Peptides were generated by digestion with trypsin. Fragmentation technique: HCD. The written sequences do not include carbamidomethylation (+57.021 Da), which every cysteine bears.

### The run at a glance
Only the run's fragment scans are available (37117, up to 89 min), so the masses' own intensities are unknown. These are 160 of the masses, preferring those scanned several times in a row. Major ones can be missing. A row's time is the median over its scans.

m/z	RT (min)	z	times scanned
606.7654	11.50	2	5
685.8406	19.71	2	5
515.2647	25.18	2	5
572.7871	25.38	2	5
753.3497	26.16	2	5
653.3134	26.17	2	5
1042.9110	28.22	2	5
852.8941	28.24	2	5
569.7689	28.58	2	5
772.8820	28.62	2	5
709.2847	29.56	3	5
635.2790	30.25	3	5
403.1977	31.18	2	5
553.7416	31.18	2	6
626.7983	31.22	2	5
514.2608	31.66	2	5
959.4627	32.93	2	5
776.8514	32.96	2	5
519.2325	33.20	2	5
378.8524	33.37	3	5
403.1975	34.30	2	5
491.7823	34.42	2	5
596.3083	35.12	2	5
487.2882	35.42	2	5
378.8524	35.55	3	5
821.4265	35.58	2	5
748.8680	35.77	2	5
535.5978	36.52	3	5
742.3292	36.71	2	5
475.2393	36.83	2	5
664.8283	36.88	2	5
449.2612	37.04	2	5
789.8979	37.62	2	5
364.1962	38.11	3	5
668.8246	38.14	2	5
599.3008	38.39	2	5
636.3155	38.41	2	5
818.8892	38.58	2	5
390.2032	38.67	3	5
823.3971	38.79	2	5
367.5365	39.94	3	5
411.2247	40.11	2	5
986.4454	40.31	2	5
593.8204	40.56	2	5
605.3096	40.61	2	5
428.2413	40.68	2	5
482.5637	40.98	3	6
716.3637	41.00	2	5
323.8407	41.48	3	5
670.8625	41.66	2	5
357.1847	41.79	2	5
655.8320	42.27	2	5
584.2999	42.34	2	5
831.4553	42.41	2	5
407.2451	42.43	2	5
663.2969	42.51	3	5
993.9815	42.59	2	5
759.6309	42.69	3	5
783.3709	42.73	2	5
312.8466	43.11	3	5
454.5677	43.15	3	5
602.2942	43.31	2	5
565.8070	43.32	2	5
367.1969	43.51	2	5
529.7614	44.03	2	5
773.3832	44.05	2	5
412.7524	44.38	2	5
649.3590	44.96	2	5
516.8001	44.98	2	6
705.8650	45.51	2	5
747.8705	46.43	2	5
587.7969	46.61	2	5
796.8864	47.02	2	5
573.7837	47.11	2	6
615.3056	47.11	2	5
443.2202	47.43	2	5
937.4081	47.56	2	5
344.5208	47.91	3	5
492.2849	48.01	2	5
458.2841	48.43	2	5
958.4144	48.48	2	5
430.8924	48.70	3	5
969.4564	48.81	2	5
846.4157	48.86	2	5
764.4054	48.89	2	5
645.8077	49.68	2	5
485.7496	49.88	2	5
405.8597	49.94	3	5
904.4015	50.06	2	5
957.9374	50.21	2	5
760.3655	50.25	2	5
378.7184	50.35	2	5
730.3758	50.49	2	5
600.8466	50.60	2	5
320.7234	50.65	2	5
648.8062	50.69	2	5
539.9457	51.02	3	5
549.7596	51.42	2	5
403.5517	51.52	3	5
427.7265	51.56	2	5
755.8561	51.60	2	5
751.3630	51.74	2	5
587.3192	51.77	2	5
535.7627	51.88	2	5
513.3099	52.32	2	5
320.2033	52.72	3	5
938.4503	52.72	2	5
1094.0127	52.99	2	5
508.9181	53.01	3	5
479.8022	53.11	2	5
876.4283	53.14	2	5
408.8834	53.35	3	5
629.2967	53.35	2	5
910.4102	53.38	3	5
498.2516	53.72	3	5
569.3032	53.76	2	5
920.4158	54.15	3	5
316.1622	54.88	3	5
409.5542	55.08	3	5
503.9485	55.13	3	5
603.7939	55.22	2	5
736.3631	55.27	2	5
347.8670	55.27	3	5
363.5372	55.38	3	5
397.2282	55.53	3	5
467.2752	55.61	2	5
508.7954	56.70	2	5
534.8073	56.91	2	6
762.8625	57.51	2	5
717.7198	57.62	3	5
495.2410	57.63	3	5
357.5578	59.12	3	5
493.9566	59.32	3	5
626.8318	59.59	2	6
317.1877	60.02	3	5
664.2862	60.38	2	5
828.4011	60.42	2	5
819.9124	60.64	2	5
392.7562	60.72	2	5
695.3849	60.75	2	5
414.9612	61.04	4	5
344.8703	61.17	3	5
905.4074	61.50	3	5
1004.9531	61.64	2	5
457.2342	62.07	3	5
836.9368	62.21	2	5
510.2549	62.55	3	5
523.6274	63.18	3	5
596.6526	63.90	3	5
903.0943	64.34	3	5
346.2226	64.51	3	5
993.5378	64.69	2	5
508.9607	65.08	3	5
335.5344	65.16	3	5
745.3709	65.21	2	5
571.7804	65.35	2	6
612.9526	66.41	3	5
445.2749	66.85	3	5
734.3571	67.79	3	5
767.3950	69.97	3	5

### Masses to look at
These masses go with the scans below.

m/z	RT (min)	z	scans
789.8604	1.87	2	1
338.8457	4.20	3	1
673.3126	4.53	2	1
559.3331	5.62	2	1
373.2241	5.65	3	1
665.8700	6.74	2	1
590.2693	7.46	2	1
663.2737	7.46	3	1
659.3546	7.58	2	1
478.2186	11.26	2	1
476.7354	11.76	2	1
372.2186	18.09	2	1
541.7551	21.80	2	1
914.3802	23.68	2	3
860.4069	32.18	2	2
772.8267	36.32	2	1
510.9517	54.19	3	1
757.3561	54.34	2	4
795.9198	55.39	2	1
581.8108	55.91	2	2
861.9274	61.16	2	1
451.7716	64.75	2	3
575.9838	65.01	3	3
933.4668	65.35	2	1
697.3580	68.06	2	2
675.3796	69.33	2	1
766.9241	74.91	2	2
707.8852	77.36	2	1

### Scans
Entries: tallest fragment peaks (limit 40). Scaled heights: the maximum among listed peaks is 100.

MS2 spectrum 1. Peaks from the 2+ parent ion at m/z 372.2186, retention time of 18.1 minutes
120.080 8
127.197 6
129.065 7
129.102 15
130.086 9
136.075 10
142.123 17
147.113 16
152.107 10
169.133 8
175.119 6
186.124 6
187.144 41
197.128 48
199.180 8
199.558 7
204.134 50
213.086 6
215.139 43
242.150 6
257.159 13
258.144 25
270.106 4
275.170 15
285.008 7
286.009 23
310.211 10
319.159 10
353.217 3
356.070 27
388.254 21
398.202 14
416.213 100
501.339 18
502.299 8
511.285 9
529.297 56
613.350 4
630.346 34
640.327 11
Sequence: LTLPDGK
Conf.: very high
Peak annotations:
120.080 8 "n/a"
127.197 6 "n/a"
129.065 7 "n/a"
129.102 15 "y1-H2O"
130.086 9 "y1-NH3"
136.075 10 "n/a"
142.123 17 "n/a"
147.113 16 "y1"
152.107 10 "n/a"
169.133 8 "n/a"
175.119 6 "n/a"
186.124 6 "y2-H2O"
187.144 41 "a2"
197.128 48 "b2-H2O"
199.180 8 "n/a"
199.558 7 "n/a"
204.134 50 "y2"
213.086 6 "PD internal"
215.139 43 "b2"
242.150 6 "n/a"
257.159 13 "n/a"
258.144 25 "n/a"
270.106 4 "PDG internal"
275.170 15 "n/a"
285.008 7 "n/a"
286.009 23 "n/a"
310.211 10 "b3-H2O"
319.159 10 "y3"
353.217 3 "n/a"
356.070 27 "n/a"
388.254 21 "n/a"
398.202 14 "y4-H2O"
416.213 100 "y4"
501.339 18 "n/a"
502.299 8 "n/a"
511.285 9 "y5-H2O"
529.297 56 "y5"
613.350 4 "n/a"
630.346 34 "y6"
640.327 11 "n/a"

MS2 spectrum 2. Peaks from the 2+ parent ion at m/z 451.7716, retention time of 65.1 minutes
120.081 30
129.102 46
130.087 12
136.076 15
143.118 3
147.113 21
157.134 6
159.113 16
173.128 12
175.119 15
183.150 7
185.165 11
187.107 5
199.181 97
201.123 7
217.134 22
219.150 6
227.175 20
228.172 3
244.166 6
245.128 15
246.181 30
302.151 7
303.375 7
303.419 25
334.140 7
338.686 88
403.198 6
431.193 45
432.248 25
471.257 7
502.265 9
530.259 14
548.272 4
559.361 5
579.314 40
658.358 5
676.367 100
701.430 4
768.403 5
Sequence: KPPERFK via the M+1 peak
Conf.: low
Peak annotations:
120.081 30 "imm F"
129.102 46 "y1-H2O"
130.087 12 "y1-NH3"
136.076 15 "n/a"
143.118 3 "n/a"
147.113 21 "y1"
157.134 6 "n/a"
159.113 16 "n/a"
173.128 12 "n/a"
175.119 15 "n/a"
183.150 7 "n/a"
185.165 11 "n/a"
187.107 5 "n/a"
199.181 97 "n/a"
201.123 7 "n/a"
217.134 22 "n/a"
219.150 6 "n/a"
227.175 20 "n/a"
228.172 3 "n/a"
244.166 6 "n/a"
245.128 15 "n/a"
246.181 30 "n/a"
302.151 7 "n/a"
303.375 7 "n/a"
303.419 25 "n/a"
334.140 7 "n/a"
338.686 88 "y5++"
403.198 6 "n/a"
431.193 45 "n/a"
432.248 25 "n/a"
471.257 7 "n/a"
502.265 9 "n/a"
530.259 14 "n/a"
548.272 4 "n/a"
559.361 5 "n/a"
579.314 40 "y4"
658.358 5 "y5-H2O"
676.367 100 "y5"
701.430 4 "n/a"
768.403 5 "n/a"

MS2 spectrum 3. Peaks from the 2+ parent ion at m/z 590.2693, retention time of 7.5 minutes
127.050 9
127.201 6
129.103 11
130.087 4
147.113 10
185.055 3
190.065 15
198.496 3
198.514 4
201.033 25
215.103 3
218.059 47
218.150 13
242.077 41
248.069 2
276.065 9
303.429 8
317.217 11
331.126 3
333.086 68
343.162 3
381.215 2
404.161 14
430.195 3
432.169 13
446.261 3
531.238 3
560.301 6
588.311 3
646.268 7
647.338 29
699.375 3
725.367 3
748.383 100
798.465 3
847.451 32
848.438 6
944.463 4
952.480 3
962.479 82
Sequence: GCDVTSNEVAK
Conf.: very high
Peak annotations:
127.050 9 "n/a"
127.201 6 "n/a"
129.103 11 "y1-H2O"
130.087 4 "y1-NH3"
147.113 10 "y1"
185.055 3 "n/a"
190.065 15 "a2"
198.496 3 "n/a"
198.514 4 "n/a"
201.033 25 "n/a"
215.103 3 "DV internal"
218.059 47 "b2"
218.150 13 "y2"
242.077 41 "n/a"
248.069 2 "CD-CO internal"
276.065 9 "CD internal"
303.429 8 "n/a"
317.217 11 "y3"
331.126 3 "SNE internal"
333.086 68 "b3"
343.162 3 "NEV internal"
381.215 2 "n/a"
404.161 14 "n/a"
430.195 3 "SNEV internal"
432.169 13 "TSNE internal"
446.261 3 "y4"
531.238 3 "n/a"
560.301 6 "y5"
588.311 3 "n/a"
646.268 7 "n/a"
647.338 29 "y6"
699.375 3 "n/a"
725.367 3 "n/a"
748.383 100 "y7"
798.465 3 "n/a"
847.451 32 "y8"
848.438 6 "n/a"
944.463 4 "y9-H2O"
952.480 3 "n/a"
962.479 82 "y9"

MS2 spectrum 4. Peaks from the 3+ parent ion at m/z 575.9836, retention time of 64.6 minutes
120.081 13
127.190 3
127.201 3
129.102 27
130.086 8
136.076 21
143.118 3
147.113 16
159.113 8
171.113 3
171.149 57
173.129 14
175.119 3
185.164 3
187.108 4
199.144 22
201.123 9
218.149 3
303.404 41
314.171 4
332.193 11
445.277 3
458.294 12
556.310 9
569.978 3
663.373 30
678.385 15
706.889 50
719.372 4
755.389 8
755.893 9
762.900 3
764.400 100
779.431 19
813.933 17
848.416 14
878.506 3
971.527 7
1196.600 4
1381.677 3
Sequence: VVDSPTRPVCGILGGAK
Conf.: very high
Peak annotations:
120.081 13 "n/a"
127.190 3 "n/a"
127.201 3 "n/a"
129.102 27 "y1-H2O"
130.086 8 "y1-NH3"
136.076 21 "n/a"
143.118 3 "GI-CO internal"
147.113 16 "y1"
159.113 8 "n/a"
171.113 3 "GI internal"
171.149 57 "a2"
173.129 14 "n/a"
175.119 3 "n/a"
185.164 3 "n/a"
187.108 4 "n/a"
199.144 22 "b2"
201.123 9 "y2-NH3"
218.149 3 "y2"
303.404 41 "n/a"
314.171 4 "b3"
332.193 11 "y4"
445.277 3 "y5"
458.294 12 "n/a"
556.310 9 "n/a"
569.978 3 "precursor-H2O+++"
663.373 30 "y13++"
678.385 15 "n/a"
706.889 50 "y14++"
719.372 4 "n/a"
755.389 8 "y15-H2O++"
755.893 9 "y15-NH3++"
762.900 3 "n/a"
764.400 100 "y15++"
779.431 19 "n/a"
813.933 17 "y16++"
848.416 14 "n/a"
878.506 3 "n/a"
971.527 7 "y10"
1196.600 4 "n/a"
1381.677 3 "n/a"

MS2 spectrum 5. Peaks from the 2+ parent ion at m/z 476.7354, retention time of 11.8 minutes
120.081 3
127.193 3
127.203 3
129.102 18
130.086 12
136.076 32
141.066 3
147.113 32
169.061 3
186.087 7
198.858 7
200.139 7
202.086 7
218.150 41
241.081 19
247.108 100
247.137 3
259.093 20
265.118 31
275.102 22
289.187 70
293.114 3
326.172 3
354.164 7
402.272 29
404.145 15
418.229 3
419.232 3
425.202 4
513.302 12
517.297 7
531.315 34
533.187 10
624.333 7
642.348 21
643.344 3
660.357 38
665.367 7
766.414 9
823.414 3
Sequence: EYEEIAAK
Conf.: very high
Peak annotations:
120.081 3 "n/a"
127.193 3 "n/a"
127.203 3 "n/a"
129.102 18 "y1-H2O"
130.086 12 "y1-NH3"
136.076 32 "imm Y"
141.066 3 "n/a"
147.113 32 "y1"
169.061 3 "n/a"
186.087 7 "n/a"
198.858 7 "n/a"
200.139 7 "y2-H2O"
202.086 7 "n/a"
218.150 41 "y2"
241.081 19 "EE-H2O internal"
247.108 100 "n/a"
247.137 3 "n/a"
259.093 20 "EE internal"
265.118 31 "a2"
275.102 22 "b2-H2O"
289.187 70 "y3"
293.114 3 "b2"
326.172 3 "n/a"
354.164 7 "n/a"
402.272 29 "y4"
404.145 15 "b3-H2O"
418.229 3 "n/a"
419.232 3 "n/a"
425.202 4 "n/a"
513.302 12 "y5-H2O"
517.297 7 "n/a"
531.315 34 "y5"
533.187 10 "b4-H2O"
624.333 7 "n/a"
642.348 21 "y6-H2O"
643.344 3 "n/a"
660.357 38 "y6"
665.367 7 "n/a"
766.414 9 "n/a"
823.414 3 "y7"

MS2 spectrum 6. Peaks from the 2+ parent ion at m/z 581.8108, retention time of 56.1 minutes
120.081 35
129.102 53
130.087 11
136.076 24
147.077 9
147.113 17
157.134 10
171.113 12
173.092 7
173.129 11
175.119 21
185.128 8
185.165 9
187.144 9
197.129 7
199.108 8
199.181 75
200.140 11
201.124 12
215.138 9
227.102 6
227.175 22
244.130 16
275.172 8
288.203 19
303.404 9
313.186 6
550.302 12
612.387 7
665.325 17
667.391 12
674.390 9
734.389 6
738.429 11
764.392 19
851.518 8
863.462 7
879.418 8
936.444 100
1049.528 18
Sequence: LLGDVDFQGAK
Conf.: very high
Peak annotations:
120.081 35 "imm F"
129.102 53 "y1-H2O"
130.087 11 "y1-NH3"
136.076 24 "n/a"
147.077 9 "n/a"
147.113 17 "y1"
157.134 10 "n/a"
171.113 12 "LG internal"
173.092 7 "n/a"
173.129 11 "n/a"
175.119 21 "n/a"
185.128 8 "n/a"
185.165 9 "n/a"
187.144 9 "n/a"
197.129 7 "n/a"
199.108 8 "n/a"
199.181 75 "a2"
200.140 11 "y2-H2O"
201.124 12 "y2-NH3"
215.138 9 "n/a"
227.102 6 "n/a"
227.175 22 "b2"
244.130 16 "n/a"
275.172 8 "y3"
288.203 19 "n/a"
303.404 9 "n/a"
313.186 6 "n/a"
550.302 12 "y5"
612.387 7 "n/a"
665.325 17 "y6"
667.391 12 "n/a"
674.390 9 "n/a"
734.389 6 "n/a"
738.429 11 "n/a"
764.392 19 "y7"
851.518 8 "n/a"
863.462 7 "n/a"
879.418 8 "y8"
936.444 100 "y9"
1049.528 18 "y10"

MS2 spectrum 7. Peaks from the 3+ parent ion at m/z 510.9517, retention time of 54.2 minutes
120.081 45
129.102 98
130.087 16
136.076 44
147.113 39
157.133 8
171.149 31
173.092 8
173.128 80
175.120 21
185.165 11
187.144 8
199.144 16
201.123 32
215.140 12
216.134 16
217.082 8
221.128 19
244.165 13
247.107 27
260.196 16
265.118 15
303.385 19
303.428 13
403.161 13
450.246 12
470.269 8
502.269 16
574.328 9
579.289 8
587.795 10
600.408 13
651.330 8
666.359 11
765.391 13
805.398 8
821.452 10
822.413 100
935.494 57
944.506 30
Sequence: no peptide assigned

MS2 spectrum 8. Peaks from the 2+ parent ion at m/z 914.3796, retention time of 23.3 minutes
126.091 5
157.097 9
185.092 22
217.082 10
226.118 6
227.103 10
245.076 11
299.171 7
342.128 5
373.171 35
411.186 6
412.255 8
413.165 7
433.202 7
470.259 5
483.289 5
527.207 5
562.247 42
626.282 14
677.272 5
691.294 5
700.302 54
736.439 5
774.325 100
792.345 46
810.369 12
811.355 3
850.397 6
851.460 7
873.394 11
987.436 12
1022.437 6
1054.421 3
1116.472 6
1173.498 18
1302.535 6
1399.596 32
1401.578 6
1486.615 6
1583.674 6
Sequence: DEPSPEGENVPDEREE
Conf.: very high
Peak annotations:
126.091 5 "n/a"
157.097 9 "PS-CO internal"
185.092 22 "PS internal"
217.082 10 "a2"
226.118 6 "n/a"
227.103 10 "EP internal"
245.076 11 "b2"
299.171 7 "n/a"
342.128 5 "b3"
373.171 35 "n/a"
411.186 6 "EPSP internal"
412.255 8 "n/a"
413.165 7 "PEGE internal"
433.202 7 "y3"
470.259 5 "n/a"
483.289 5 "n/a"
527.207 5 "PEGEN internal"
562.247 42 "y4"
626.282 14 "n/a"
677.272 5 "y5"
691.294 5 "y12-H2O++"
700.302 54 "y12++"
736.439 5 "n/a"
774.325 100 "y6"
792.345 46 "y14++"
810.369 12 "n/a"
811.355 3 "n/a"
850.397 6 "n/a"
851.460 7 "n/a"
873.394 11 "y7"
987.436 12 "y8"
1022.437 6 "n/a"
1054.421 3 "b10"
1116.472 6 "y9"
1173.498 18 "y10"
1302.535 6 "y11"
1399.596 32 "y12"
1401.578 6 "n/a"
1486.615 6 "y13"
1583.674 6 "y14"

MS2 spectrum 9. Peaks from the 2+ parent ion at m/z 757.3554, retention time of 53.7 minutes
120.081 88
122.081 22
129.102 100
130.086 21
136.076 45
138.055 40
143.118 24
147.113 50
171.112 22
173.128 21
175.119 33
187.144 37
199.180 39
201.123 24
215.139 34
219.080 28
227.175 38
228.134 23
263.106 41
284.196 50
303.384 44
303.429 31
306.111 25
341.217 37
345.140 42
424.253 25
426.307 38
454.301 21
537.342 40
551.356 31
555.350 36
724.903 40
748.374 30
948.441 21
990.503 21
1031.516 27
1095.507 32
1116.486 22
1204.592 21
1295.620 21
Sequence: no reliable match

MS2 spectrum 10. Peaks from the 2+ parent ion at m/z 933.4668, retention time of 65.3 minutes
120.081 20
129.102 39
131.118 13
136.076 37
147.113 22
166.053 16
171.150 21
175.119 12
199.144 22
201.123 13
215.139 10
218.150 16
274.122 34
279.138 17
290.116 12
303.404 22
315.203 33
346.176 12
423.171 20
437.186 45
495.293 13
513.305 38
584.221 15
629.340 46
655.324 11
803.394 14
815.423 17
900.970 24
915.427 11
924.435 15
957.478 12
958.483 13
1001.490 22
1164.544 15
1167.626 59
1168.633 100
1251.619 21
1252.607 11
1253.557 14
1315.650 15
Sequence: ICYLM(+15.99)PLSEEVPTPAK via the M+2 peak
Conf.: very high
Peak annotations:
120.081 20 "n/a"
129.102 39 "y1-H2O"
131.118 13 "n/a"
136.076 37 "imm Y"
147.113 22 "y1"
166.053 16 "n/a"
171.150 21 "n/a"
175.119 12 "n/a"
199.144 22 "n/a"
201.123 13 "y2-NH3"
215.139 10 "n/a"
218.150 16 "y2"
274.122 34 "b2"
279.138 17 "n/a"
290.116 12 "n/a"
303.404 22 "n/a"
315.203 33 "y3"
346.176 12 "n/a"
423.171 20 "n/a"
437.186 45 "b3"
495.293 13 "y5-H2O"
513.305 38 "y5"
584.221 15 "CYLM(+15.99) internal"
629.340 46 "n/a"
655.324 11 "n/a"
803.394 14 "n/a"
815.423 17 "n/a"
900.970 24 "n/a"
915.427 11 "n/a"
924.435 15 "n/a"
957.478 12 "n/a"
958.483 13 "n/a"
1001.490 22 "n/a"
1164.544 15 "n/a"
1167.626 59 "y11"
1168.633 100 "y11 13C"
1251.619 21 "n/a"
1252.607 11 "n/a"
1253.557 14 "n/a"
1315.650 15 "n/a"

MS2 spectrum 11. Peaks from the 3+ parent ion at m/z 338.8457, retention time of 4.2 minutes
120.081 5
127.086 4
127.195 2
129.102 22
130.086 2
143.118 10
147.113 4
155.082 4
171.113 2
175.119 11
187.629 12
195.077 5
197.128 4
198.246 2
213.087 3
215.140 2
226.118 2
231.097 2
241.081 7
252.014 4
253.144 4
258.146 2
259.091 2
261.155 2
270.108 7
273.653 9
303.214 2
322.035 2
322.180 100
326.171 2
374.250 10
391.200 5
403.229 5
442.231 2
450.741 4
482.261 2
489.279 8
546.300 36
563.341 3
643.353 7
Sequence: EEIPGDAKR
Conf.: very high
Peak annotations:
120.081 5 "n/a"
127.086 4 "PG-CO internal"
127.195 2 "n/a"
129.102 22 "n/a"
130.086 2 "n/a"
143.118 10 "n/a"
147.113 4 "n/a"
155.082 4 "PG internal"
171.113 2 "n/a"
175.119 11 "y1"
187.629 12 "y3++"
195.077 5 "n/a"
197.128 4 "n/a"
198.246 2 "n/a"
213.087 3 "n/a"
215.140 2 "n/a"
226.118 2 "n/a"
231.097 2 "a2"
241.081 7 "b2-H2O"
252.014 4 "n/a"
253.144 4 "n/a"
258.146 2 "n/a"
259.091 2 "b2"
261.155 2 "n/a"
270.108 7 "PGD internal"
273.653 9 "y5++"
303.214 2 "y2"
322.035 2 "n/a"
322.180 100 "y6++"
326.171 2 "n/a"
374.250 10 "y3"
391.200 5 "n/a"
403.229 5 "n/a"
442.231 2 "n/a"
450.741 4 "n/a"
482.261 2 "n/a"
489.279 8 "y4"
546.300 36 "y5"
563.341 3 "n/a"
643.353 7 "y6"

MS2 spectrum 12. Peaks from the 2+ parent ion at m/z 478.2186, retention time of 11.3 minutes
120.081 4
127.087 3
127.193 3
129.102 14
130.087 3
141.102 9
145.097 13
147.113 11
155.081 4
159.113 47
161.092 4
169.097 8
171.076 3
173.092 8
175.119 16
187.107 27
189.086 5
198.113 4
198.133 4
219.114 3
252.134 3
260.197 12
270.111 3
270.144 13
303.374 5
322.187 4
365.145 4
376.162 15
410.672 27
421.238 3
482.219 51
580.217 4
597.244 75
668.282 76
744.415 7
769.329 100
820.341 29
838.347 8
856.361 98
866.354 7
Sequence: VSTADCFR
Conf.: very high
Peak annotations:
120.081 4 "imm F"
127.087 3 "n/a"
127.193 3 "n/a"
129.102 14 "n/a"
130.087 3 "n/a"
141.102 9 "n/a"
145.097 13 "TA-CO internal"
147.113 11 "n/a"
155.081 4 "TA-H2O internal"
159.113 47 "a2"
161.092 4 "ST-CO internal"
169.097 8 "b2-H2O"
171.076 3 "ST-H2O internal"
173.092 8 "TA internal"
175.119 16 "y1"
187.107 27 "b2"
189.086 5 "ST internal"
198.113 4 "n/a"
198.133 4 "n/a"
219.114 3 "n/a"
252.134 3 "n/a"
260.197 12 "n/a"
270.111 3 "n/a"
270.144 13 "b3-H2O"
303.374 5 "n/a"
322.187 4 "y2"
365.145 4 "n/a"
376.162 15 "y6-H2O++"
410.672 27 "n/a"
421.238 3 "n/a"
482.219 51 "y3"
580.217 4 "y4-NH3"
597.244 75 "y4"
668.282 76 "y5"
744.415 7 "n/a"
769.329 100 "y6"
820.341 29 "n/a"
838.347 8 "y7-H2O"
856.361 98 "y7"
866.354 7 "n/a"

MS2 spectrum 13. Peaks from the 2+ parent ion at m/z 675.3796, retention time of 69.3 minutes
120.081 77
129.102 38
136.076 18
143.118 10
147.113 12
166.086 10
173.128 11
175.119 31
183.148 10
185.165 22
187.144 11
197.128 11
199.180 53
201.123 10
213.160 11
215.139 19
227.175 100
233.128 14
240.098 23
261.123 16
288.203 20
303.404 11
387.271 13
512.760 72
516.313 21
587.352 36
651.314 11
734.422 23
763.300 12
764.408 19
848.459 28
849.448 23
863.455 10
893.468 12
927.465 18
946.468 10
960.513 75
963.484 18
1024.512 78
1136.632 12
Sequence: LLVPYIM(+15.99)ESIR
Conf.: very high
Peak annotations:
120.081 77 "n/a"
129.102 38 "n/a"
136.076 18 "imm Y"
143.118 10 "n/a"
147.113 12 "n/a"
166.086 10 "n/a"
173.128 11 "SI-CO internal"
175.119 31 "y1"
183.148 10 "n/a"
185.165 22 "LV-CO internal"
187.144 11 "n/a"
197.128 11 "VP internal"
199.180 53 "a2"
201.123 10 "SI internal"
213.160 11 "LV internal"
215.139 19 "n/a"
227.175 100 "b2"
233.128 14 "PY-CO internal"
240.098 23 "n/a"
261.123 16 "PY internal"
288.203 20 "y2"
303.404 11 "n/a"
387.271 13 "n/a"
512.760 72 "y8++"
516.313 21 "n/a"
587.352 36 "n/a"
651.314 11 "y5"
734.422 23 "n/a"
763.300 12 "n/a"
764.408 19 "n/a"
848.459 28 "n/a"
849.448 23 "n/a"
863.455 10 "n/a"
893.468 12 "n/a"
927.465 18 "y7"
946.468 10 "n/a"
960.513 75 "y8-CH4SO"
963.484 18 "n/a"
1024.512 78 "y8"
1136.632 12 "n/a"

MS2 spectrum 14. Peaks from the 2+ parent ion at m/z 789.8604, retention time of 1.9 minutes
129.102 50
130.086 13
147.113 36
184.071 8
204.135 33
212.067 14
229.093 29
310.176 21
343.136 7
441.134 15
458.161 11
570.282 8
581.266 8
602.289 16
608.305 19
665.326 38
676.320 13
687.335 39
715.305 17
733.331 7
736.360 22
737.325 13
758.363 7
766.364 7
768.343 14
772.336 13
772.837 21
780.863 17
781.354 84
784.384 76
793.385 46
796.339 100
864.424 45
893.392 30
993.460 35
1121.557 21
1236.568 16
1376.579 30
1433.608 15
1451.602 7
Sequence: NNNDKEAGAGPSNYK
Conf.: very high
Peak annotations:
129.102 50 "y1-H2O"
130.086 13 "y1-NH3"
147.113 36 "y1"
184.071 8 "n/a"
204.135 33 "n/a"
212.067 14 "b2-NH3"
229.093 29 "b2"
310.176 21 "y2"
343.136 7 "b3"
441.134 15 "b4-NH3"
458.161 11 "b4"
570.282 8 "n/a"
581.266 8 "n/a"
602.289 16 "n/a"
608.305 19 "y5"
665.326 38 "y6"
676.320 13 "n/a"
687.335 39 "n/a"
715.305 17 "b6"
733.331 7 "n/a"
736.360 22 "y7"
737.325 13 "n/a"
758.363 7 "n/a"
766.364 7 "n/a"
768.343 14 "n/a"
772.336 13 "n/a"
772.837 21 "n/a"
780.863 17 "precursor-H2O++"
781.354 84 "precursor-NH3++"
784.384 76 "n/a"
793.385 46 "y8"
796.339 100 "n/a"
864.424 45 "y9"
893.392 30 "n/a"
993.460 35 "y10"
1121.557 21 "y11"
1236.568 16 "n/a"
1376.579 30 "n/a"
1433.608 15 "n/a"
1451.602 7 "n/a"

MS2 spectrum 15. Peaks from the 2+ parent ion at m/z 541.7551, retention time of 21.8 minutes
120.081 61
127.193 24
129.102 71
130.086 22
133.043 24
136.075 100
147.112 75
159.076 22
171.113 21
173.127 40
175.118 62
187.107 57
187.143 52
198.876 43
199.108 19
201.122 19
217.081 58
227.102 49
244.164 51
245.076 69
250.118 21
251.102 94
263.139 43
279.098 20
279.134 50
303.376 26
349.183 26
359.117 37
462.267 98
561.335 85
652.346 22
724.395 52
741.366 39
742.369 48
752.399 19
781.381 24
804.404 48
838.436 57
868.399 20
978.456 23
Sequence: DENYVLSSR
Conf.: high
Peak annotations:
120.081 61 "n/a"
127.193 24 "n/a"
129.102 71 "n/a"
130.086 22 "n/a"
133.043 24 "n/a"
136.075 100 "imm Y"
147.112 75 "n/a"
159.076 22 "n/a"
171.113 21 "n/a"
173.127 40 "n/a"
175.118 62 "y1"
187.107 57 "n/a"
187.143 52 "n/a"
198.876 43 "n/a"
199.108 19 "n/a"
201.122 19 "n/a"
217.081 58 "a2"
227.102 49 "n/a"
244.164 51 "n/a"
245.076 69 "b2"
250.118 21 "n/a"
251.102 94 "n/a"
263.139 43 "n/a"
279.098 20 "n/a"
279.134 50 "n/a"
303.376 26 "n/a"
349.183 26 "y3"
359.117 37 "b3"
462.267 98 "y4"
561.335 85 "y5"
652.346 22 "n/a"
724.395 52 "y6"
741.366 39 "n/a"
742.369 48 "n/a"
752.399 19 "n/a"
781.381 24 "n/a"
804.404 48 "n/a"
838.436 57 "y7"
868.399 20 "n/a"
978.456 23 "n/a"

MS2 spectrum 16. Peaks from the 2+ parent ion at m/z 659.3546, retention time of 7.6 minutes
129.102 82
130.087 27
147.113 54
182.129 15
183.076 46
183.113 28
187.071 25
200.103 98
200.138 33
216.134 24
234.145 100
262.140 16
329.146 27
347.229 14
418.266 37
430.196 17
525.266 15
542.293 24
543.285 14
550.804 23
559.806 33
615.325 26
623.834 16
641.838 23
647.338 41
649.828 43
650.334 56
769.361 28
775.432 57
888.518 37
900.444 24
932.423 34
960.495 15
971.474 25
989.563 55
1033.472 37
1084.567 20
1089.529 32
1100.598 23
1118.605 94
Sequence: AQETLKNDALSK
Conf.: very high
Peak annotations:
129.102 82 "y1-H2O"
130.087 27 "y1-NH3"
147.113 54 "y1"
182.129 15 "n/a"
183.076 46 "b2-NH3"
183.113 28 "n/a"
187.071 25 "DA internal"
200.103 98 "b2"
200.138 33 "n/a"
216.134 24 "y2-H2O"
234.145 100 "y2"
262.140 16 "n/a"
329.146 27 "b3"
347.229 14 "y3"
418.266 37 "y4"
430.196 17 "b4"
525.266 15 "b5-H2O"
542.293 24 "n/a"
543.285 14 "n/a"
550.804 23 "y10-H2O++"
559.806 33 "y10++"
615.325 26 "y11-NH3++"
623.834 16 "y11++"
641.838 23 "n/a"
647.338 41 "y6"
649.828 43 "n/a"
650.334 56 "n/a"
769.361 28 "n/a"
775.432 57 "y7"
888.518 37 "y8"
900.444 24 "b8"
932.423 34 "n/a"
960.495 15 "n/a"
971.474 25 "b9"
989.563 55 "y9"
1033.472 37 "n/a"
1084.567 20 "b10"
1089.529 32 "n/a"
1100.598 23 "y10-H2O"
1118.605 94 "y10"

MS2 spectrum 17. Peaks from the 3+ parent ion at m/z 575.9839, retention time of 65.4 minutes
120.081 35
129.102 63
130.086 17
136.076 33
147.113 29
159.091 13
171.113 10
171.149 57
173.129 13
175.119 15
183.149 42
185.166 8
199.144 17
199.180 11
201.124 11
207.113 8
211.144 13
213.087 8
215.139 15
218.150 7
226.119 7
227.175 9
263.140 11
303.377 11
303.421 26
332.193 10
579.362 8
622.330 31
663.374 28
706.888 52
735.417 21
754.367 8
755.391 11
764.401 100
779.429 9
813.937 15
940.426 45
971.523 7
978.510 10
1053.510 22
The same precursor as scan 4. Shared peaks include scan 4's b2, y1, y2, y4, y13++, y14++, y15++ and y16++.
Sequence: VVDSPTRPVCGILGGAK
Conf.: very high
Peak annotations:
120.081 35 "n/a"
129.102 63 "y1-H2O"
130.086 17 "y1-NH3"
136.076 33 "n/a"
147.113 29 "y1"
159.091 13 "n/a"
171.113 10 "GI internal"
171.149 57 "a2"
173.129 13 "n/a"
175.119 15 "n/a"
183.149 42 "n/a"
185.166 8 "n/a"
199.144 17 "b2"
199.180 11 "IL-CO internal"
201.124 11 "y2-NH3"
207.113 8 "n/a"
211.144 13 "n/a"
213.087 8 "n/a"
215.139 15 "n/a"
218.150 7 "y2"
226.119 7 "n/a"
227.175 9 "IL internal"
263.140 11 "n/a"
303.377 11 "n/a"
303.421 26 "n/a"
332.193 10 "y4"
579.362 8 "n/a"
622.330 31 "n/a"
663.374 28 "y13++"
706.888 52 "y14++"
735.417 21 "n/a"
754.367 8 "n/a"
755.391 11 "n/a"
764.401 100 "y15++"
779.429 9 "n/a"
813.937 15 "y16++"
940.426 45 "n/a"
971.523 7 "n/a"
978.510 10 "n/a"
1053.510 22 "n/a"

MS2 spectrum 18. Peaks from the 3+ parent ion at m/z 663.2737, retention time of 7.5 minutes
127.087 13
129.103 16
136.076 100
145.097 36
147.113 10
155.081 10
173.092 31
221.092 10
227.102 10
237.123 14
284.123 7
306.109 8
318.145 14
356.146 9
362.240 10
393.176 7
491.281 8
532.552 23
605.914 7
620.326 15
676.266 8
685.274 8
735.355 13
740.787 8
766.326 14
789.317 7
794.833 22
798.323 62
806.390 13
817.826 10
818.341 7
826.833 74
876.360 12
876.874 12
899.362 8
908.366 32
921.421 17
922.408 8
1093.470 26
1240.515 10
Sequence: ATYGPEEM(+15.99)GDDADEESKK
Conf.: very high
Peak annotations:
127.087 13 "n/a"
129.103 16 "y1-H2O"
136.076 100 "imm Y"
145.097 36 "a2"
147.113 10 "y1"
155.081 10 "b2-H2O"
173.092 31 "b2"
221.092 10 "YG internal"
227.102 10 "PE internal"
237.123 14 "n/a"
284.123 7 "GPE internal"
306.109 8 "n/a"
318.145 14 "b3-H2O"
356.146 9 "PEE internal"
362.240 10 "y3"
393.176 7 "b4"
491.281 8 "y4"
532.552 23 "n/a"
605.914 7 "y16+++"
620.326 15 "y5"
676.266 8 "y12-H2O++"
685.274 8 "y12++"
735.355 13 "y6"
740.787 8 "y13-H2O++"
766.326 14 "y14-CH4SO++"
789.317 7 "y14-H2O++"
794.833 22 "y15-CH4SO++"
798.323 62 "y14++"
806.390 13 "y7"
817.826 10 "y15-H2O++"
818.341 7 "n/a"
826.833 74 "y15++"
876.360 12 "n/a"
876.874 12 "n/a"
899.362 8 "y16-H2O++"
908.366 32 "y16++"
921.421 17 "y8"
922.408 8 "n/a"
1093.470 26 "y10"
1240.515 10 "n/a"

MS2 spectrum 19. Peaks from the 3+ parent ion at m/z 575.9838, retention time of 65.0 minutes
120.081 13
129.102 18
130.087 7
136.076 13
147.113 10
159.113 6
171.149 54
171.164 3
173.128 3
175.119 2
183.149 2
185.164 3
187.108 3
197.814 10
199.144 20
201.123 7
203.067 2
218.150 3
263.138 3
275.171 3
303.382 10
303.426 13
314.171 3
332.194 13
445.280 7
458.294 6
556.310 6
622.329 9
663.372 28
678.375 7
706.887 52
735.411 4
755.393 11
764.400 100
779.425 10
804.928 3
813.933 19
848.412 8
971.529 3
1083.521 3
The same precursor as scan 17 and at about the same time. Recurring here: scan 17's b2, y1, y2, y4, y13++, y14++, y15++ and y16++.
Sequence: VVDSPTRPVCGILGGAK
Conf.: very high
Peak annotations:
120.081 13 "n/a"
129.102 18 "y1-H2O"
130.087 7 "y1-NH3"
136.076 13 "n/a"
147.113 10 "y1"
159.113 6 "n/a"
171.149 54 "a2"
171.164 3 "n/a"
173.128 3 "n/a"
175.119 2 "n/a"
183.149 2 "n/a"
185.164 3 "n/a"
187.108 3 "n/a"
197.814 10 "n/a"
199.144 20 "b2"
201.123 7 "y2-NH3"
203.067 2 "DS internal"
218.150 3 "y2"
263.138 3 "n/a"
275.171 3 "y3"
303.382 10 "n/a"
303.426 13 "n/a"
314.171 3 "b3"
332.194 13 "y4"
445.280 7 "y5"
458.294 6 "n/a"
556.310 6 "n/a"
622.329 9 "n/a"
663.372 28 "y13++"
678.375 7 "n/a"
706.887 52 "y14++"
735.411 4 "n/a"
755.393 11 "n/a"
764.400 100 "y15++"
779.425 10 "n/a"
804.928 3 "y16-H2O++"
813.933 19 "y16++"
848.412 8 "n/a"
971.529 3 "y10"
1083.521 3 "n/a"

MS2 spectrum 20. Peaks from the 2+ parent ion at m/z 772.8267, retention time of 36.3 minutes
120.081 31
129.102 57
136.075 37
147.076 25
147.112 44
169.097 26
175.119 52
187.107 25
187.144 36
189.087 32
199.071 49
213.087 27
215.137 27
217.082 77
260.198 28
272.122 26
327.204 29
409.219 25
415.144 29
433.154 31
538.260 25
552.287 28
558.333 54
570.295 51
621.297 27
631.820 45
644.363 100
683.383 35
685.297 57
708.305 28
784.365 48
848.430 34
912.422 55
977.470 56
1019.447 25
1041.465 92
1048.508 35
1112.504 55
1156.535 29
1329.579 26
Sequence: DTDTAEQVM(+15.99)ESFR
Conf.: very high
Peak annotations:
120.081 31 "imm F"
129.102 57 "n/a"
136.075 37 "n/a"
147.076 25 "n/a"
147.112 44 "n/a"
169.097 26 "n/a"
175.119 52 "y1"
187.107 25 "n/a"
187.144 36 "n/a"
189.087 32 "a2"
199.071 49 "b2-H2O"
213.087 27 "n/a"
215.137 27 "n/a"
217.082 77 "b2"
260.198 28 "n/a"
272.122 26 "n/a"
327.204 29 "n/a"
409.219 25 "y3"
415.144 29 "b4-H2O"
433.154 31 "b4"
538.260 25 "y4"
552.287 28 "n/a"
558.333 54 "n/a"
570.295 51 "n/a"
621.297 27 "y5-CH4SO"
631.820 45 "n/a"
644.363 100 "n/a"
683.383 35 "n/a"
685.297 57 "y5"
708.305 28 "n/a"
784.365 48 "y6"
848.430 34 "y7-CH4SO"
912.422 55 "y7"
977.470 56 "y8-CH4SO"
1019.447 25 "n/a"
1041.465 92 "y8"
1048.508 35 "y9-CH4SO"
1112.504 55 "y9"
1156.535 29 "n/a"
1329.579 26 "n/a"

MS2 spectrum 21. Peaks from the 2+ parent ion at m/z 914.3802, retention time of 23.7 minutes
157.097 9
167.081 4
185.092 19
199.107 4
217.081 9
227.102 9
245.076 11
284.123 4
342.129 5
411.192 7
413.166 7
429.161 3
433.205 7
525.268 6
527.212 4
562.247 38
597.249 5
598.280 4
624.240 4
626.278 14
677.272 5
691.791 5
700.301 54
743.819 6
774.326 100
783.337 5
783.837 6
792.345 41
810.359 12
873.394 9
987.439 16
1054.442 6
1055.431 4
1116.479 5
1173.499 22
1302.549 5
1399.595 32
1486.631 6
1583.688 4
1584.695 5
Same precursor as scan 8 and at about the same time. The peaks in common include scan 8's y9, y10, y11, y12, y12++, y13, y14 and y14++.
Sequence: DEPSPEGENVPDEREE
Conf.: very high
Peak annotations:
157.097 9 "PS-CO internal"
167.081 4 "PS-H2O internal"
185.092 19 "PS internal"
199.107 4 "EP-CO internal"
217.081 9 "a2"
227.102 9 "EP internal"
245.076 11 "b2"
284.123 4 "PEG internal"
342.129 5 "b3"
411.192 7 "n/a"
413.166 7 "PEGE internal"
429.161 3 "b4"
433.205 7 "y3"
525.268 6 "n/a"
527.212 4 "PEGEN internal"
562.247 38 "y4"
597.249 5 "PSPEGE internal"
598.280 4 "n/a"
624.240 4 "n/a"
626.278 14 "PEGENV internal"
677.272 5 "y5"
691.791 5 "y12-NH3++"
700.301 54 "y12++"
743.819 6 "y13++"
774.326 100 "y6"
783.337 5 "y14-H2O++"
783.837 6 "y14-NH3++"
792.345 41 "y14++"
810.359 12 "n/a"
873.394 9 "y7"
987.439 16 "y8"
1054.442 6 "n/a"
1055.431 4 "n/a"
1116.479 5 "y9"
1173.499 22 "y10"
1302.549 5 "y11"
1399.595 32 "y12"
1486.631 6 "y13"
1583.688 4 "y14"
1584.695 5 "y14 13C"

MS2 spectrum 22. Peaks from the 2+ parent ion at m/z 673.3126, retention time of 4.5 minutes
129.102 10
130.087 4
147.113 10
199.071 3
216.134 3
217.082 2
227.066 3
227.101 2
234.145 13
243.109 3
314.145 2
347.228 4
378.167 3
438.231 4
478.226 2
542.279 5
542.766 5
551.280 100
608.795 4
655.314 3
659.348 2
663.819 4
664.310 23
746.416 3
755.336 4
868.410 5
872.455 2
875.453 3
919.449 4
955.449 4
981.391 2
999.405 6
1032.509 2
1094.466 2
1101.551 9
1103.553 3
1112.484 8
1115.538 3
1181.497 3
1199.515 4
Sequence: EDPEERNELSK
Conf.: very high
Peak annotations:
129.102 10 "y1-H2O"
130.087 4 "y1-NH3"
147.113 10 "y1"
199.071 3 "n/a"
216.134 3 "y2-H2O"
217.082 2 "a2"
227.066 3 "b2-H2O"
227.101 2 "PE internal"
234.145 13 "y2"
243.109 3 "n/a"
314.145 2 "n/a"
347.228 4 "y3"
378.167 3 "n/a"
438.231 4 "y7++"
478.226 2 "n/a"
542.279 5 "y9-H2O++"
542.766 5 "y9-NH3++"
551.280 100 "y9++"
608.795 4 "y10++"
655.314 3 "n/a"
659.348 2 "n/a"
663.819 4 "n/a"
664.310 23 "precursor-H2O++"
746.416 3 "y6"
755.336 4 "PEERNE internal"
868.410 5 "n/a"
872.455 2 "n/a"
875.453 3 "y7"
919.449 4 "n/a"
955.449 4 "n/a"
981.391 2 "b8-H2O"
999.405 6 "b8"
1032.509 2 "n/a"
1094.466 2 "b9-H2O"
1101.551 9 "y9"
1103.553 3 "n/a"
1112.484 8 "b9"
1115.538 3 "n/a"
1181.497 3 "b10-H2O"
1199.515 4 "b10"

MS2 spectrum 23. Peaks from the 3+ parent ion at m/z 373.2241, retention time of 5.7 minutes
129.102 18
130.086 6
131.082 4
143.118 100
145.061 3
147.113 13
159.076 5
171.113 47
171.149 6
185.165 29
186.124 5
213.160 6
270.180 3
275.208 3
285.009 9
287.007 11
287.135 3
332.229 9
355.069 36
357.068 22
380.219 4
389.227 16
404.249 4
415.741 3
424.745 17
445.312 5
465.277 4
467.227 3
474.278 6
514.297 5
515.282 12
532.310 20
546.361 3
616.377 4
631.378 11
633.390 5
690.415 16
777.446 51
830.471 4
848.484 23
Sequence: AVVASGSTLGKK
Conf.: very high
Peak annotations:
129.102 18 "y1-H2O"
130.086 6 "y1-NH3"
131.082 4 "AS-CO internal"
143.118 100 "a2"
145.061 3 "SG internal"
147.113 13 "y1"
159.076 5 "AS internal"
171.113 47 "b2"
171.149 6 "n/a"
185.165 29 "n/a"
186.124 5 "GK internal"
213.160 6 "n/a"
270.180 3 "b3"
275.208 3 "y2"
285.009 9 "n/a"
287.007 11 "n/a"
287.135 3 "n/a"
332.229 9 "y3"
355.069 36 "n/a"
357.068 22 "n/a"
380.219 4 "y8-H2O++"
389.227 16 "y8++"
404.249 4 "n/a"
415.741 3 "y9-H2O++"
424.745 17 "y9++"
445.312 5 "y4"
465.277 4 "y10-H2O++"
467.227 3 "n/a"
474.278 6 "y10++"
514.297 5 "n/a"
515.282 12 "n/a"
532.310 20 "n/a"
546.361 3 "y5"
616.377 4 "n/a"
631.378 11 "n/a"
633.390 5 "y6"
690.415 16 "y7"
777.446 51 "y8"
830.471 4 "y9-H2O"
848.484 23 "y9"

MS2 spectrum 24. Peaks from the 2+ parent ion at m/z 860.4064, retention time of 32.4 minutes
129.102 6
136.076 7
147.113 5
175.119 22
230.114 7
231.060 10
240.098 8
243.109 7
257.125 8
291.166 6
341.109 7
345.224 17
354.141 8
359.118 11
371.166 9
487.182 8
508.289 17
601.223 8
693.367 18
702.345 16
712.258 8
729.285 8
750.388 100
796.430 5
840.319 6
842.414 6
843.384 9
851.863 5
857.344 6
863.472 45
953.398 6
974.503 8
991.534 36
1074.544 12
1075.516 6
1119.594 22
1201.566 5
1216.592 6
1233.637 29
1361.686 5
Sequence: DDQQNQQIGGQYGIR
Conf.: moderate
Other contenders: DDQQNQQLGGQYGIR [very low]
Mass alone cannot separate the I and L versions.
Peak annotations (first sequence):
129.102 6 "n/a"
136.076 7 "imm Y"
147.113 5 "n/a"
175.119 22 "y1"
230.114 7 "n/a"
231.060 10 "b2"
240.098 8 "n/a"
243.109 7 "QN internal"
257.125 8 "QQ internal"
291.166 6 "n/a"
341.109 7 "b3-H2O"
345.224 17 "y3"
354.141 8 "n/a"
359.118 11 "b3"
371.166 9 "QQN internal"
487.182 8 "b4"
508.289 17 "y4"
601.223 8 "b5"
693.367 18 "y6"
702.345 16 "n/a"
712.258 8 "b6-NH3"
729.285 8 "b6"
750.388 100 "y7"
796.430 5 "n/a"
840.319 6 "b7-NH3"
842.414 6 "n/a"
843.384 9 "n/a"
851.863 5 "n/a"
857.344 6 "b7"
863.472 45 "y8"
953.398 6 "b8-NH3"
974.503 8 "y9-NH3"
991.534 36 "y9"
1074.544 12 "n/a"
1075.516 6 "n/a"
1119.594 22 "y10"
1201.566 5 "n/a"
1216.592 6 "y11-NH3"
1233.637 29 "y11"
1361.686 5 "y12"

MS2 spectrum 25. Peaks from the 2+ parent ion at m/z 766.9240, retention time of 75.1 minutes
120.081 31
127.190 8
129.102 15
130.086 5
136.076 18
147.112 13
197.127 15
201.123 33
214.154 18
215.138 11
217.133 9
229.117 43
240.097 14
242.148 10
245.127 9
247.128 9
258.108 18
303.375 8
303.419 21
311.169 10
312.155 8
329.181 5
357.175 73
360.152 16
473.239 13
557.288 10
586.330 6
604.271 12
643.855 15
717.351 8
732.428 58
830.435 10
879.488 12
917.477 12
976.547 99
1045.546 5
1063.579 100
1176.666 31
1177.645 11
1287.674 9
Sequence: VEQISPFPFDLIK
Conf.: very high
Peak annotations:
120.081 31 "imm F"
127.190 8 "n/a"
129.102 15 "y1-H2O"
130.086 5 "y1-NH3"
136.076 18 "n/a"
147.112 13 "y1"
197.127 15 "n/a"
201.123 33 "a2"
214.154 18 "QI-CO internal"
215.138 11 "n/a"
217.133 9 "PF-CO internal"
229.117 43 "b2"
240.097 14 "EQ-H2O internal"
242.148 10 "QI internal"
245.127 9 "PF internal"
247.128 9 "n/a"
258.108 18 "EQ internal"
303.375 8 "n/a"
303.419 21 "n/a"
311.169 10 "n/a"
312.155 8 "n/a"
329.181 5 "a3"
357.175 73 "b3"
360.152 16 "PFD internal"
473.239 13 "PFDL internal"
557.288 10 "b5"
586.330 6 "n/a"
604.271 12 "PFPFD internal"
643.855 15 "y11-H2O++"
717.351 8 "n/a"
732.428 58 "y6"
830.435 10 "n/a"
879.488 12 "y7"
917.477 12 "n/a"
976.547 99 "y8"
1045.546 5 "n/a"
1063.579 100 "y9"
1176.666 31 "y10"
1177.645 11 "n/a"
1287.674 9 "n/a"

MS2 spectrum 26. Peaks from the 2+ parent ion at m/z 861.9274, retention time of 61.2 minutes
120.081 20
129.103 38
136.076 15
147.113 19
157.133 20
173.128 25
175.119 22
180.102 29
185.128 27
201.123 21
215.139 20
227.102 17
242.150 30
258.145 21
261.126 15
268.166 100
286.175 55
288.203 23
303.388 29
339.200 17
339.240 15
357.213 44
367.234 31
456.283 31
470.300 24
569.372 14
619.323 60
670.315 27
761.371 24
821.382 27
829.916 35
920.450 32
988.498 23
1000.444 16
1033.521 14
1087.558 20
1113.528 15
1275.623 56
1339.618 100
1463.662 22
Sequence: unidentified

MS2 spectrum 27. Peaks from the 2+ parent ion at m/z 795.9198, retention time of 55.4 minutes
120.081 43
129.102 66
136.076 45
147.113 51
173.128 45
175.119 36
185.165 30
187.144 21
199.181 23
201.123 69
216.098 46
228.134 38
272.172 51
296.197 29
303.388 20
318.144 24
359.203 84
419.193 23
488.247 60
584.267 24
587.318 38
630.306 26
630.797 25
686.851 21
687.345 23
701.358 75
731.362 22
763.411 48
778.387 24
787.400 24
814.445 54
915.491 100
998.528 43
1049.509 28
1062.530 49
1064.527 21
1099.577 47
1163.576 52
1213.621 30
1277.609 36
Sequence: ISLNTM(+15.99)TLNVESPR
Conf.: high
Peak annotations:
120.081 43 "n/a"
129.102 66 "n/a"
136.076 45 "n/a"
147.113 51 "n/a"
173.128 45 "a2"
175.119 36 "y1"
185.165 30 "n/a"
187.144 21 "n/a"
199.181 23 "n/a"
201.123 69 "b2"
216.098 46 "NT internal"
228.134 38 "LN internal"
272.172 51 "y2"
296.197 29 "b3-H2O"
303.388 20 "n/a"
318.144 24 "n/a"
359.203 84 "y3"
419.193 23 "n/a"
488.247 60 "y4"
584.267 24 "n/a"
587.318 38 "y5"
630.306 26 "y11-H2O++"
630.797 25 "y11-NH3++"
686.851 21 "y12-H2O++"
687.345 23 "y12-NH3++"
701.358 75 "y6"
731.362 22 "n/a"
763.411 48 "n/a"
778.387 24 "n/a"
787.400 24 "precursor-NH3++"
814.445 54 "y7"
915.491 100 "y8"
998.528 43 "y9-CH4SO"
1049.509 28 "n/a"
1062.530 49 "y9"
1064.527 21 "n/a"
1099.577 47 "y10-CH4SO"
1163.576 52 "y10"
1213.621 30 "y11-CH4SO"
1277.609 36 "y11"

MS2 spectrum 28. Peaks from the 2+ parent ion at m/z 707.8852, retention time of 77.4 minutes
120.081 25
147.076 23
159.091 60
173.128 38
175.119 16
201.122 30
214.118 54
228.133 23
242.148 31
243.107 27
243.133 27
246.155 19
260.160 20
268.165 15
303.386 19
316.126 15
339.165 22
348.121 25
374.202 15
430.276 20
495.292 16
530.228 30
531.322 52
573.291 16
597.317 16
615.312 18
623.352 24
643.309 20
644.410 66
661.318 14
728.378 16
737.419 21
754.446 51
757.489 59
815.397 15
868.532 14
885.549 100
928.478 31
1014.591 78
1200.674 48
Sequence: SIAEM(+15.99)LPGILNQL
Conf.: very high
Peak annotations:
120.081 25 "n/a"
147.076 23 "n/a"
159.091 60 "n/a"
173.128 38 "a2"
175.119 16 "n/a"
201.122 30 "b2"
214.118 54 "n/a"
228.133 23 "n/a"
242.148 31 "y2-H2O"
243.107 27 "n/a"
243.133 27 "y2-NH3"
246.155 19 "n/a"
260.160 20 "y2"
268.165 15 "LPG internal"
303.386 19 "n/a"
316.126 15 "n/a"
339.165 22 "n/a"
348.121 25 "AEM(+15.99) internal"
374.202 15 "y3"
430.276 20 "n/a"
495.292 16 "PGILN internal"
530.228 30 "b5-H2O"
531.322 52 "n/a"
573.291 16 "n/a"
597.317 16 "n/a"
615.312 18 "n/a"
623.352 24 "PGILNQ internal"
643.309 20 "b6-H2O"
644.410 66 "n/a"
661.318 14 "b6"
728.378 16 "n/a"
737.419 21 "y7-NH3"
754.446 51 "y7"
757.489 59 "n/a"
815.397 15 "b8"
868.532 14 "n/a"
885.549 100 "n/a"
928.478 31 "b9"
1014.591 78 "n/a"
1200.674 48 "n/a"

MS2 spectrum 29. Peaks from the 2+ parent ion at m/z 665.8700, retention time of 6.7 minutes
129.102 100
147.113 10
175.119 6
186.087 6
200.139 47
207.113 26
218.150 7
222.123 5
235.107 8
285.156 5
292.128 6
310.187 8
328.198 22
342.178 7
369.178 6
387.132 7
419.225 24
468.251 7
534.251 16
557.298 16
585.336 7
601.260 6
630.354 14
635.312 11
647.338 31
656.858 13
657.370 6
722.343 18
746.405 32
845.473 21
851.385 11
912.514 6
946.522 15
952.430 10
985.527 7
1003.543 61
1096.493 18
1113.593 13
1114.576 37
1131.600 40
Sequence: AKQGTVVLDSNAK
Conf.: very high
Peak annotations:
129.102 100 "y1-H2O"
147.113 10 "y1"
175.119 6 "n/a"
186.087 6 "QG internal"
200.139 47 "b2"
207.113 26 "n/a"
218.150 7 "y2"
222.123 5 "n/a"
235.107 8 "n/a"
285.156 5 "n/a"
292.128 6 "n/a"
310.187 8 "b3-H2O"
328.198 22 "b3"
342.178 7 "n/a"
369.178 6 "n/a"
387.132 7 "n/a"
419.225 24 "y4"
468.251 7 "n/a"
534.251 16 "y5"
557.298 16 "b11++"
585.336 7 "b6"
601.260 6 "n/a"
630.354 14 "y12++"
635.312 11 "n/a"
647.338 31 "y6"
656.858 13 "precursor-H2O++"
657.370 6 "n/a"
722.343 18 "n/a"
746.405 32 "y7"
845.473 21 "y8"
851.385 11 "n/a"
912.514 6 "b9"
946.522 15 "y9"
952.430 10 "n/a"
985.527 7 "y10-H2O"
1003.543 61 "y10"
1096.493 18 "n/a"
1113.593 13 "b11"
1114.576 37 "y11-NH3"
1131.600 40 "y11"

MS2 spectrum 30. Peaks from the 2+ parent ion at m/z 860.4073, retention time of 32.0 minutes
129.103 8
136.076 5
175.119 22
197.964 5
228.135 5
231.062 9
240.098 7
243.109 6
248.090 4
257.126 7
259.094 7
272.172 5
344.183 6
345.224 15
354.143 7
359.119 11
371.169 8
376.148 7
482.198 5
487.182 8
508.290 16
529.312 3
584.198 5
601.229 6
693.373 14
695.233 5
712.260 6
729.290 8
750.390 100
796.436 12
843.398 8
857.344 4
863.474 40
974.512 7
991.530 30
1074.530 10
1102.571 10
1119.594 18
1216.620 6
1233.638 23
Sequence: DDQQNQQIGGQYGIR
Conf.: moderate
Other contenders: DDQQNQQLGGQYGIR [very low]
Mass alone cannot separate the I and L versions.
Peak annotations (first sequence):
129.103 8 "n/a"
136.076 5 "imm Y"
175.119 22 "y1"
197.964 5 "n/a"
228.135 5 "IGG internal"
231.062 9 "b2"
240.098 7 "n/a"
243.109 6 "QN internal"
248.090 4 "n/a"
257.126 7 "QQ internal"
259.094 7 "n/a"
272.172 5 "n/a"
344.183 6 "n/a"
345.224 15 "y3"
354.143 7 "n/a"
359.119 11 "b3"
371.169 8 "QQN internal"
376.148 7 "n/a"
482.198 5 "n/a"
487.182 8 "b4"
508.290 16 "y4"
529.312 3 "n/a"
584.198 5 "b5-NH3"
601.229 6 "b5"
693.373 14 "y6"
695.233 5 "n/a"
712.260 6 "b6-NH3"
729.290 8 "b6"
750.390 100 "y7"
796.436 12 "n/a"
843.398 8 "n/a"
857.344 4 "b7"
863.474 40 "y8"
974.512 7 "y9-NH3"
991.530 30 "y9"
1074.530 10 "n/a"
1102.571 10 "y10-NH3"
1119.594 18 "y10"
1216.620 6 "y11-NH3"
1233.638 23 "y11"

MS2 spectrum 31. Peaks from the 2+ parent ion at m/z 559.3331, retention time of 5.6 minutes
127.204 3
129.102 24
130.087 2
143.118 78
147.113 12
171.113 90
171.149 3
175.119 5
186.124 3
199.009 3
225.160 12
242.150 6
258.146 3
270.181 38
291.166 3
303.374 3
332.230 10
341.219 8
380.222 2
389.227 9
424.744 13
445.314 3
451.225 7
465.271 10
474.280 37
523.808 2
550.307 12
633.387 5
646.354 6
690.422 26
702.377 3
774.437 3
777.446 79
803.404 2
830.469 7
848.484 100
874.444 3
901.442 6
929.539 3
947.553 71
The same neutral mass as scan 23, at another charge and at about the same time. The peaks in common include that scan's y4, y6, y7, y8, y8++, y9, y9++ and y10++.
Sequence: AVVASGSTLGKK
Conf.: very high
Peak annotations:
127.204 3 "n/a"
129.102 24 "y1-H2O"
130.087 2 "y1-NH3"
143.118 78 "a2"
147.113 12 "y1"
171.113 90 "b2"
171.149 3 "n/a"
175.119 5 "n/a"
186.124 3 "GK internal"
199.009 3 "n/a"
225.160 12 "n/a"
242.150 6 "n/a"
258.146 3 "VAS internal"
270.181 38 "b3"
291.166 3 "n/a"
303.374 3 "n/a"
332.230 10 "y3"
341.219 8 "b4"
380.222 2 "y8-H2O++"
389.227 9 "y8++"
424.744 13 "y9++"
445.314 3 "y4"
451.225 7 "n/a"
465.271 10 "y10-H2O++"
474.280 37 "y10++"
523.808 2 "n/a"
550.307 12 "n/a"
633.387 5 "y6"
646.354 6 "n/a"
690.422 26 "y7"
702.377 3 "n/a"
774.437 3 "n/a"
777.446 79 "y8"
803.404 2 "n/a"
830.469 7 "y9-H2O"
848.484 100 "y9"
874.444 3 "n/a"
901.442 6 "n/a"
929.539 3 "y10-H2O"
947.553 71 "y10"

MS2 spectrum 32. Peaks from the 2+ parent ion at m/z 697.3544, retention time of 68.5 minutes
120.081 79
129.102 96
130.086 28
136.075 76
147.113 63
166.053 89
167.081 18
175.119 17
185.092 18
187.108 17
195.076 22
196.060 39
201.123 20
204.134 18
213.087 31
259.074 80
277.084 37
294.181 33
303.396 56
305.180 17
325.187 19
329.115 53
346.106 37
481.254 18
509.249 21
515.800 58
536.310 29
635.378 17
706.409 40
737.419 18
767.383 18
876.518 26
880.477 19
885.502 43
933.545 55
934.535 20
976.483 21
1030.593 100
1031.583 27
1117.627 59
Sequence: EM(+15.99)SPGGLAVELFK
Conf.: very high
Peak annotations:
120.081 79 "imm F"
129.102 96 "y1-H2O"
130.086 28 "y1-NH3"
136.075 76 "n/a"
147.113 63 "y1"
166.053 89 "n/a"
167.081 18 "SP-H2O internal"
175.119 17 "n/a"
185.092 18 "SP internal"
187.108 17 "n/a"
195.076 22 "n/a"
196.060 39 "n/a"
201.123 20 "n/a"
204.134 18 "n/a"
213.087 31 "b2-CH4SO"
259.074 80 "b2-H2O"
277.084 37 "b2"
294.181 33 "y2"
303.396 56 "n/a"
305.180 17 "n/a"
325.187 19 "PGGL internal"
329.115 53 "n/a"
346.106 37 "b3-H2O"
481.254 18 "n/a"
509.249 21 "n/a"
515.800 58 "y10++"
536.310 29 "y4"
635.378 17 "y5"
706.409 40 "y6"
737.419 18 "n/a"
767.383 18 "n/a"
876.518 26 "y8"
880.477 19 "n/a"
885.502 43 "n/a"
933.545 55 "y9"
934.535 20 "n/a"
976.483 21 "n/a"
1030.593 100 "y10"
1031.583 27 "n/a"
1117.627 59 "y11"

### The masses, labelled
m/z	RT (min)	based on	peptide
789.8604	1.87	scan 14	NNNDKEAGAGPSNYK
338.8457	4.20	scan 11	EEIPGDAKR
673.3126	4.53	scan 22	EDPEERNELSK
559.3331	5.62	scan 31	AVVASGSTLGKK
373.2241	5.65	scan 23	AVVASGSTLGKK
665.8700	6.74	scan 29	AKQGTVVLDSNAK
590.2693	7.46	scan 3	GCDVTSNEVAK
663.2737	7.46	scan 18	ATYGPEEM(+15.99)GDDADEESKK
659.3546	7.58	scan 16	AQETLKNDALSK
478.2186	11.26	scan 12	VSTADCFR
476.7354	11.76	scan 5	EYEEIAAK
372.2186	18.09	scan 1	LTLPDGK
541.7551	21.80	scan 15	DENYVLSSR
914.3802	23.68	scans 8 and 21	DEPSPEGENVPDEREE
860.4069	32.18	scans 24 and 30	DDQQNQQIGGQYGIR (I or L uncertain)
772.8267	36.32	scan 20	DTDTAEQVM(+15.99)ESFR
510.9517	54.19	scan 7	unknown
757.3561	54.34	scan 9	unknown
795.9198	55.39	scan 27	ISLNTM(+15.99)TLNVESPR
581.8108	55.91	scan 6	LLGDVDFQGAK
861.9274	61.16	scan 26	unknown
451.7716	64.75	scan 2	KPPERFK via the M+1 peak (uncertain)
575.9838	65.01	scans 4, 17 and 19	VVDSPTRPVCGILGGAK
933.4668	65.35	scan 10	ICYLM(+15.99)PLSEEVPTPAK via the M+2 peak
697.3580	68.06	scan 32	EM(+15.99)SPGGLAVELFK
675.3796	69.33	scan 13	LLVPYIM(+15.99)ESIR
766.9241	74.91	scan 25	VEQISPFPFDLIK
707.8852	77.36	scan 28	SIAEM(+15.99)LPGILNQL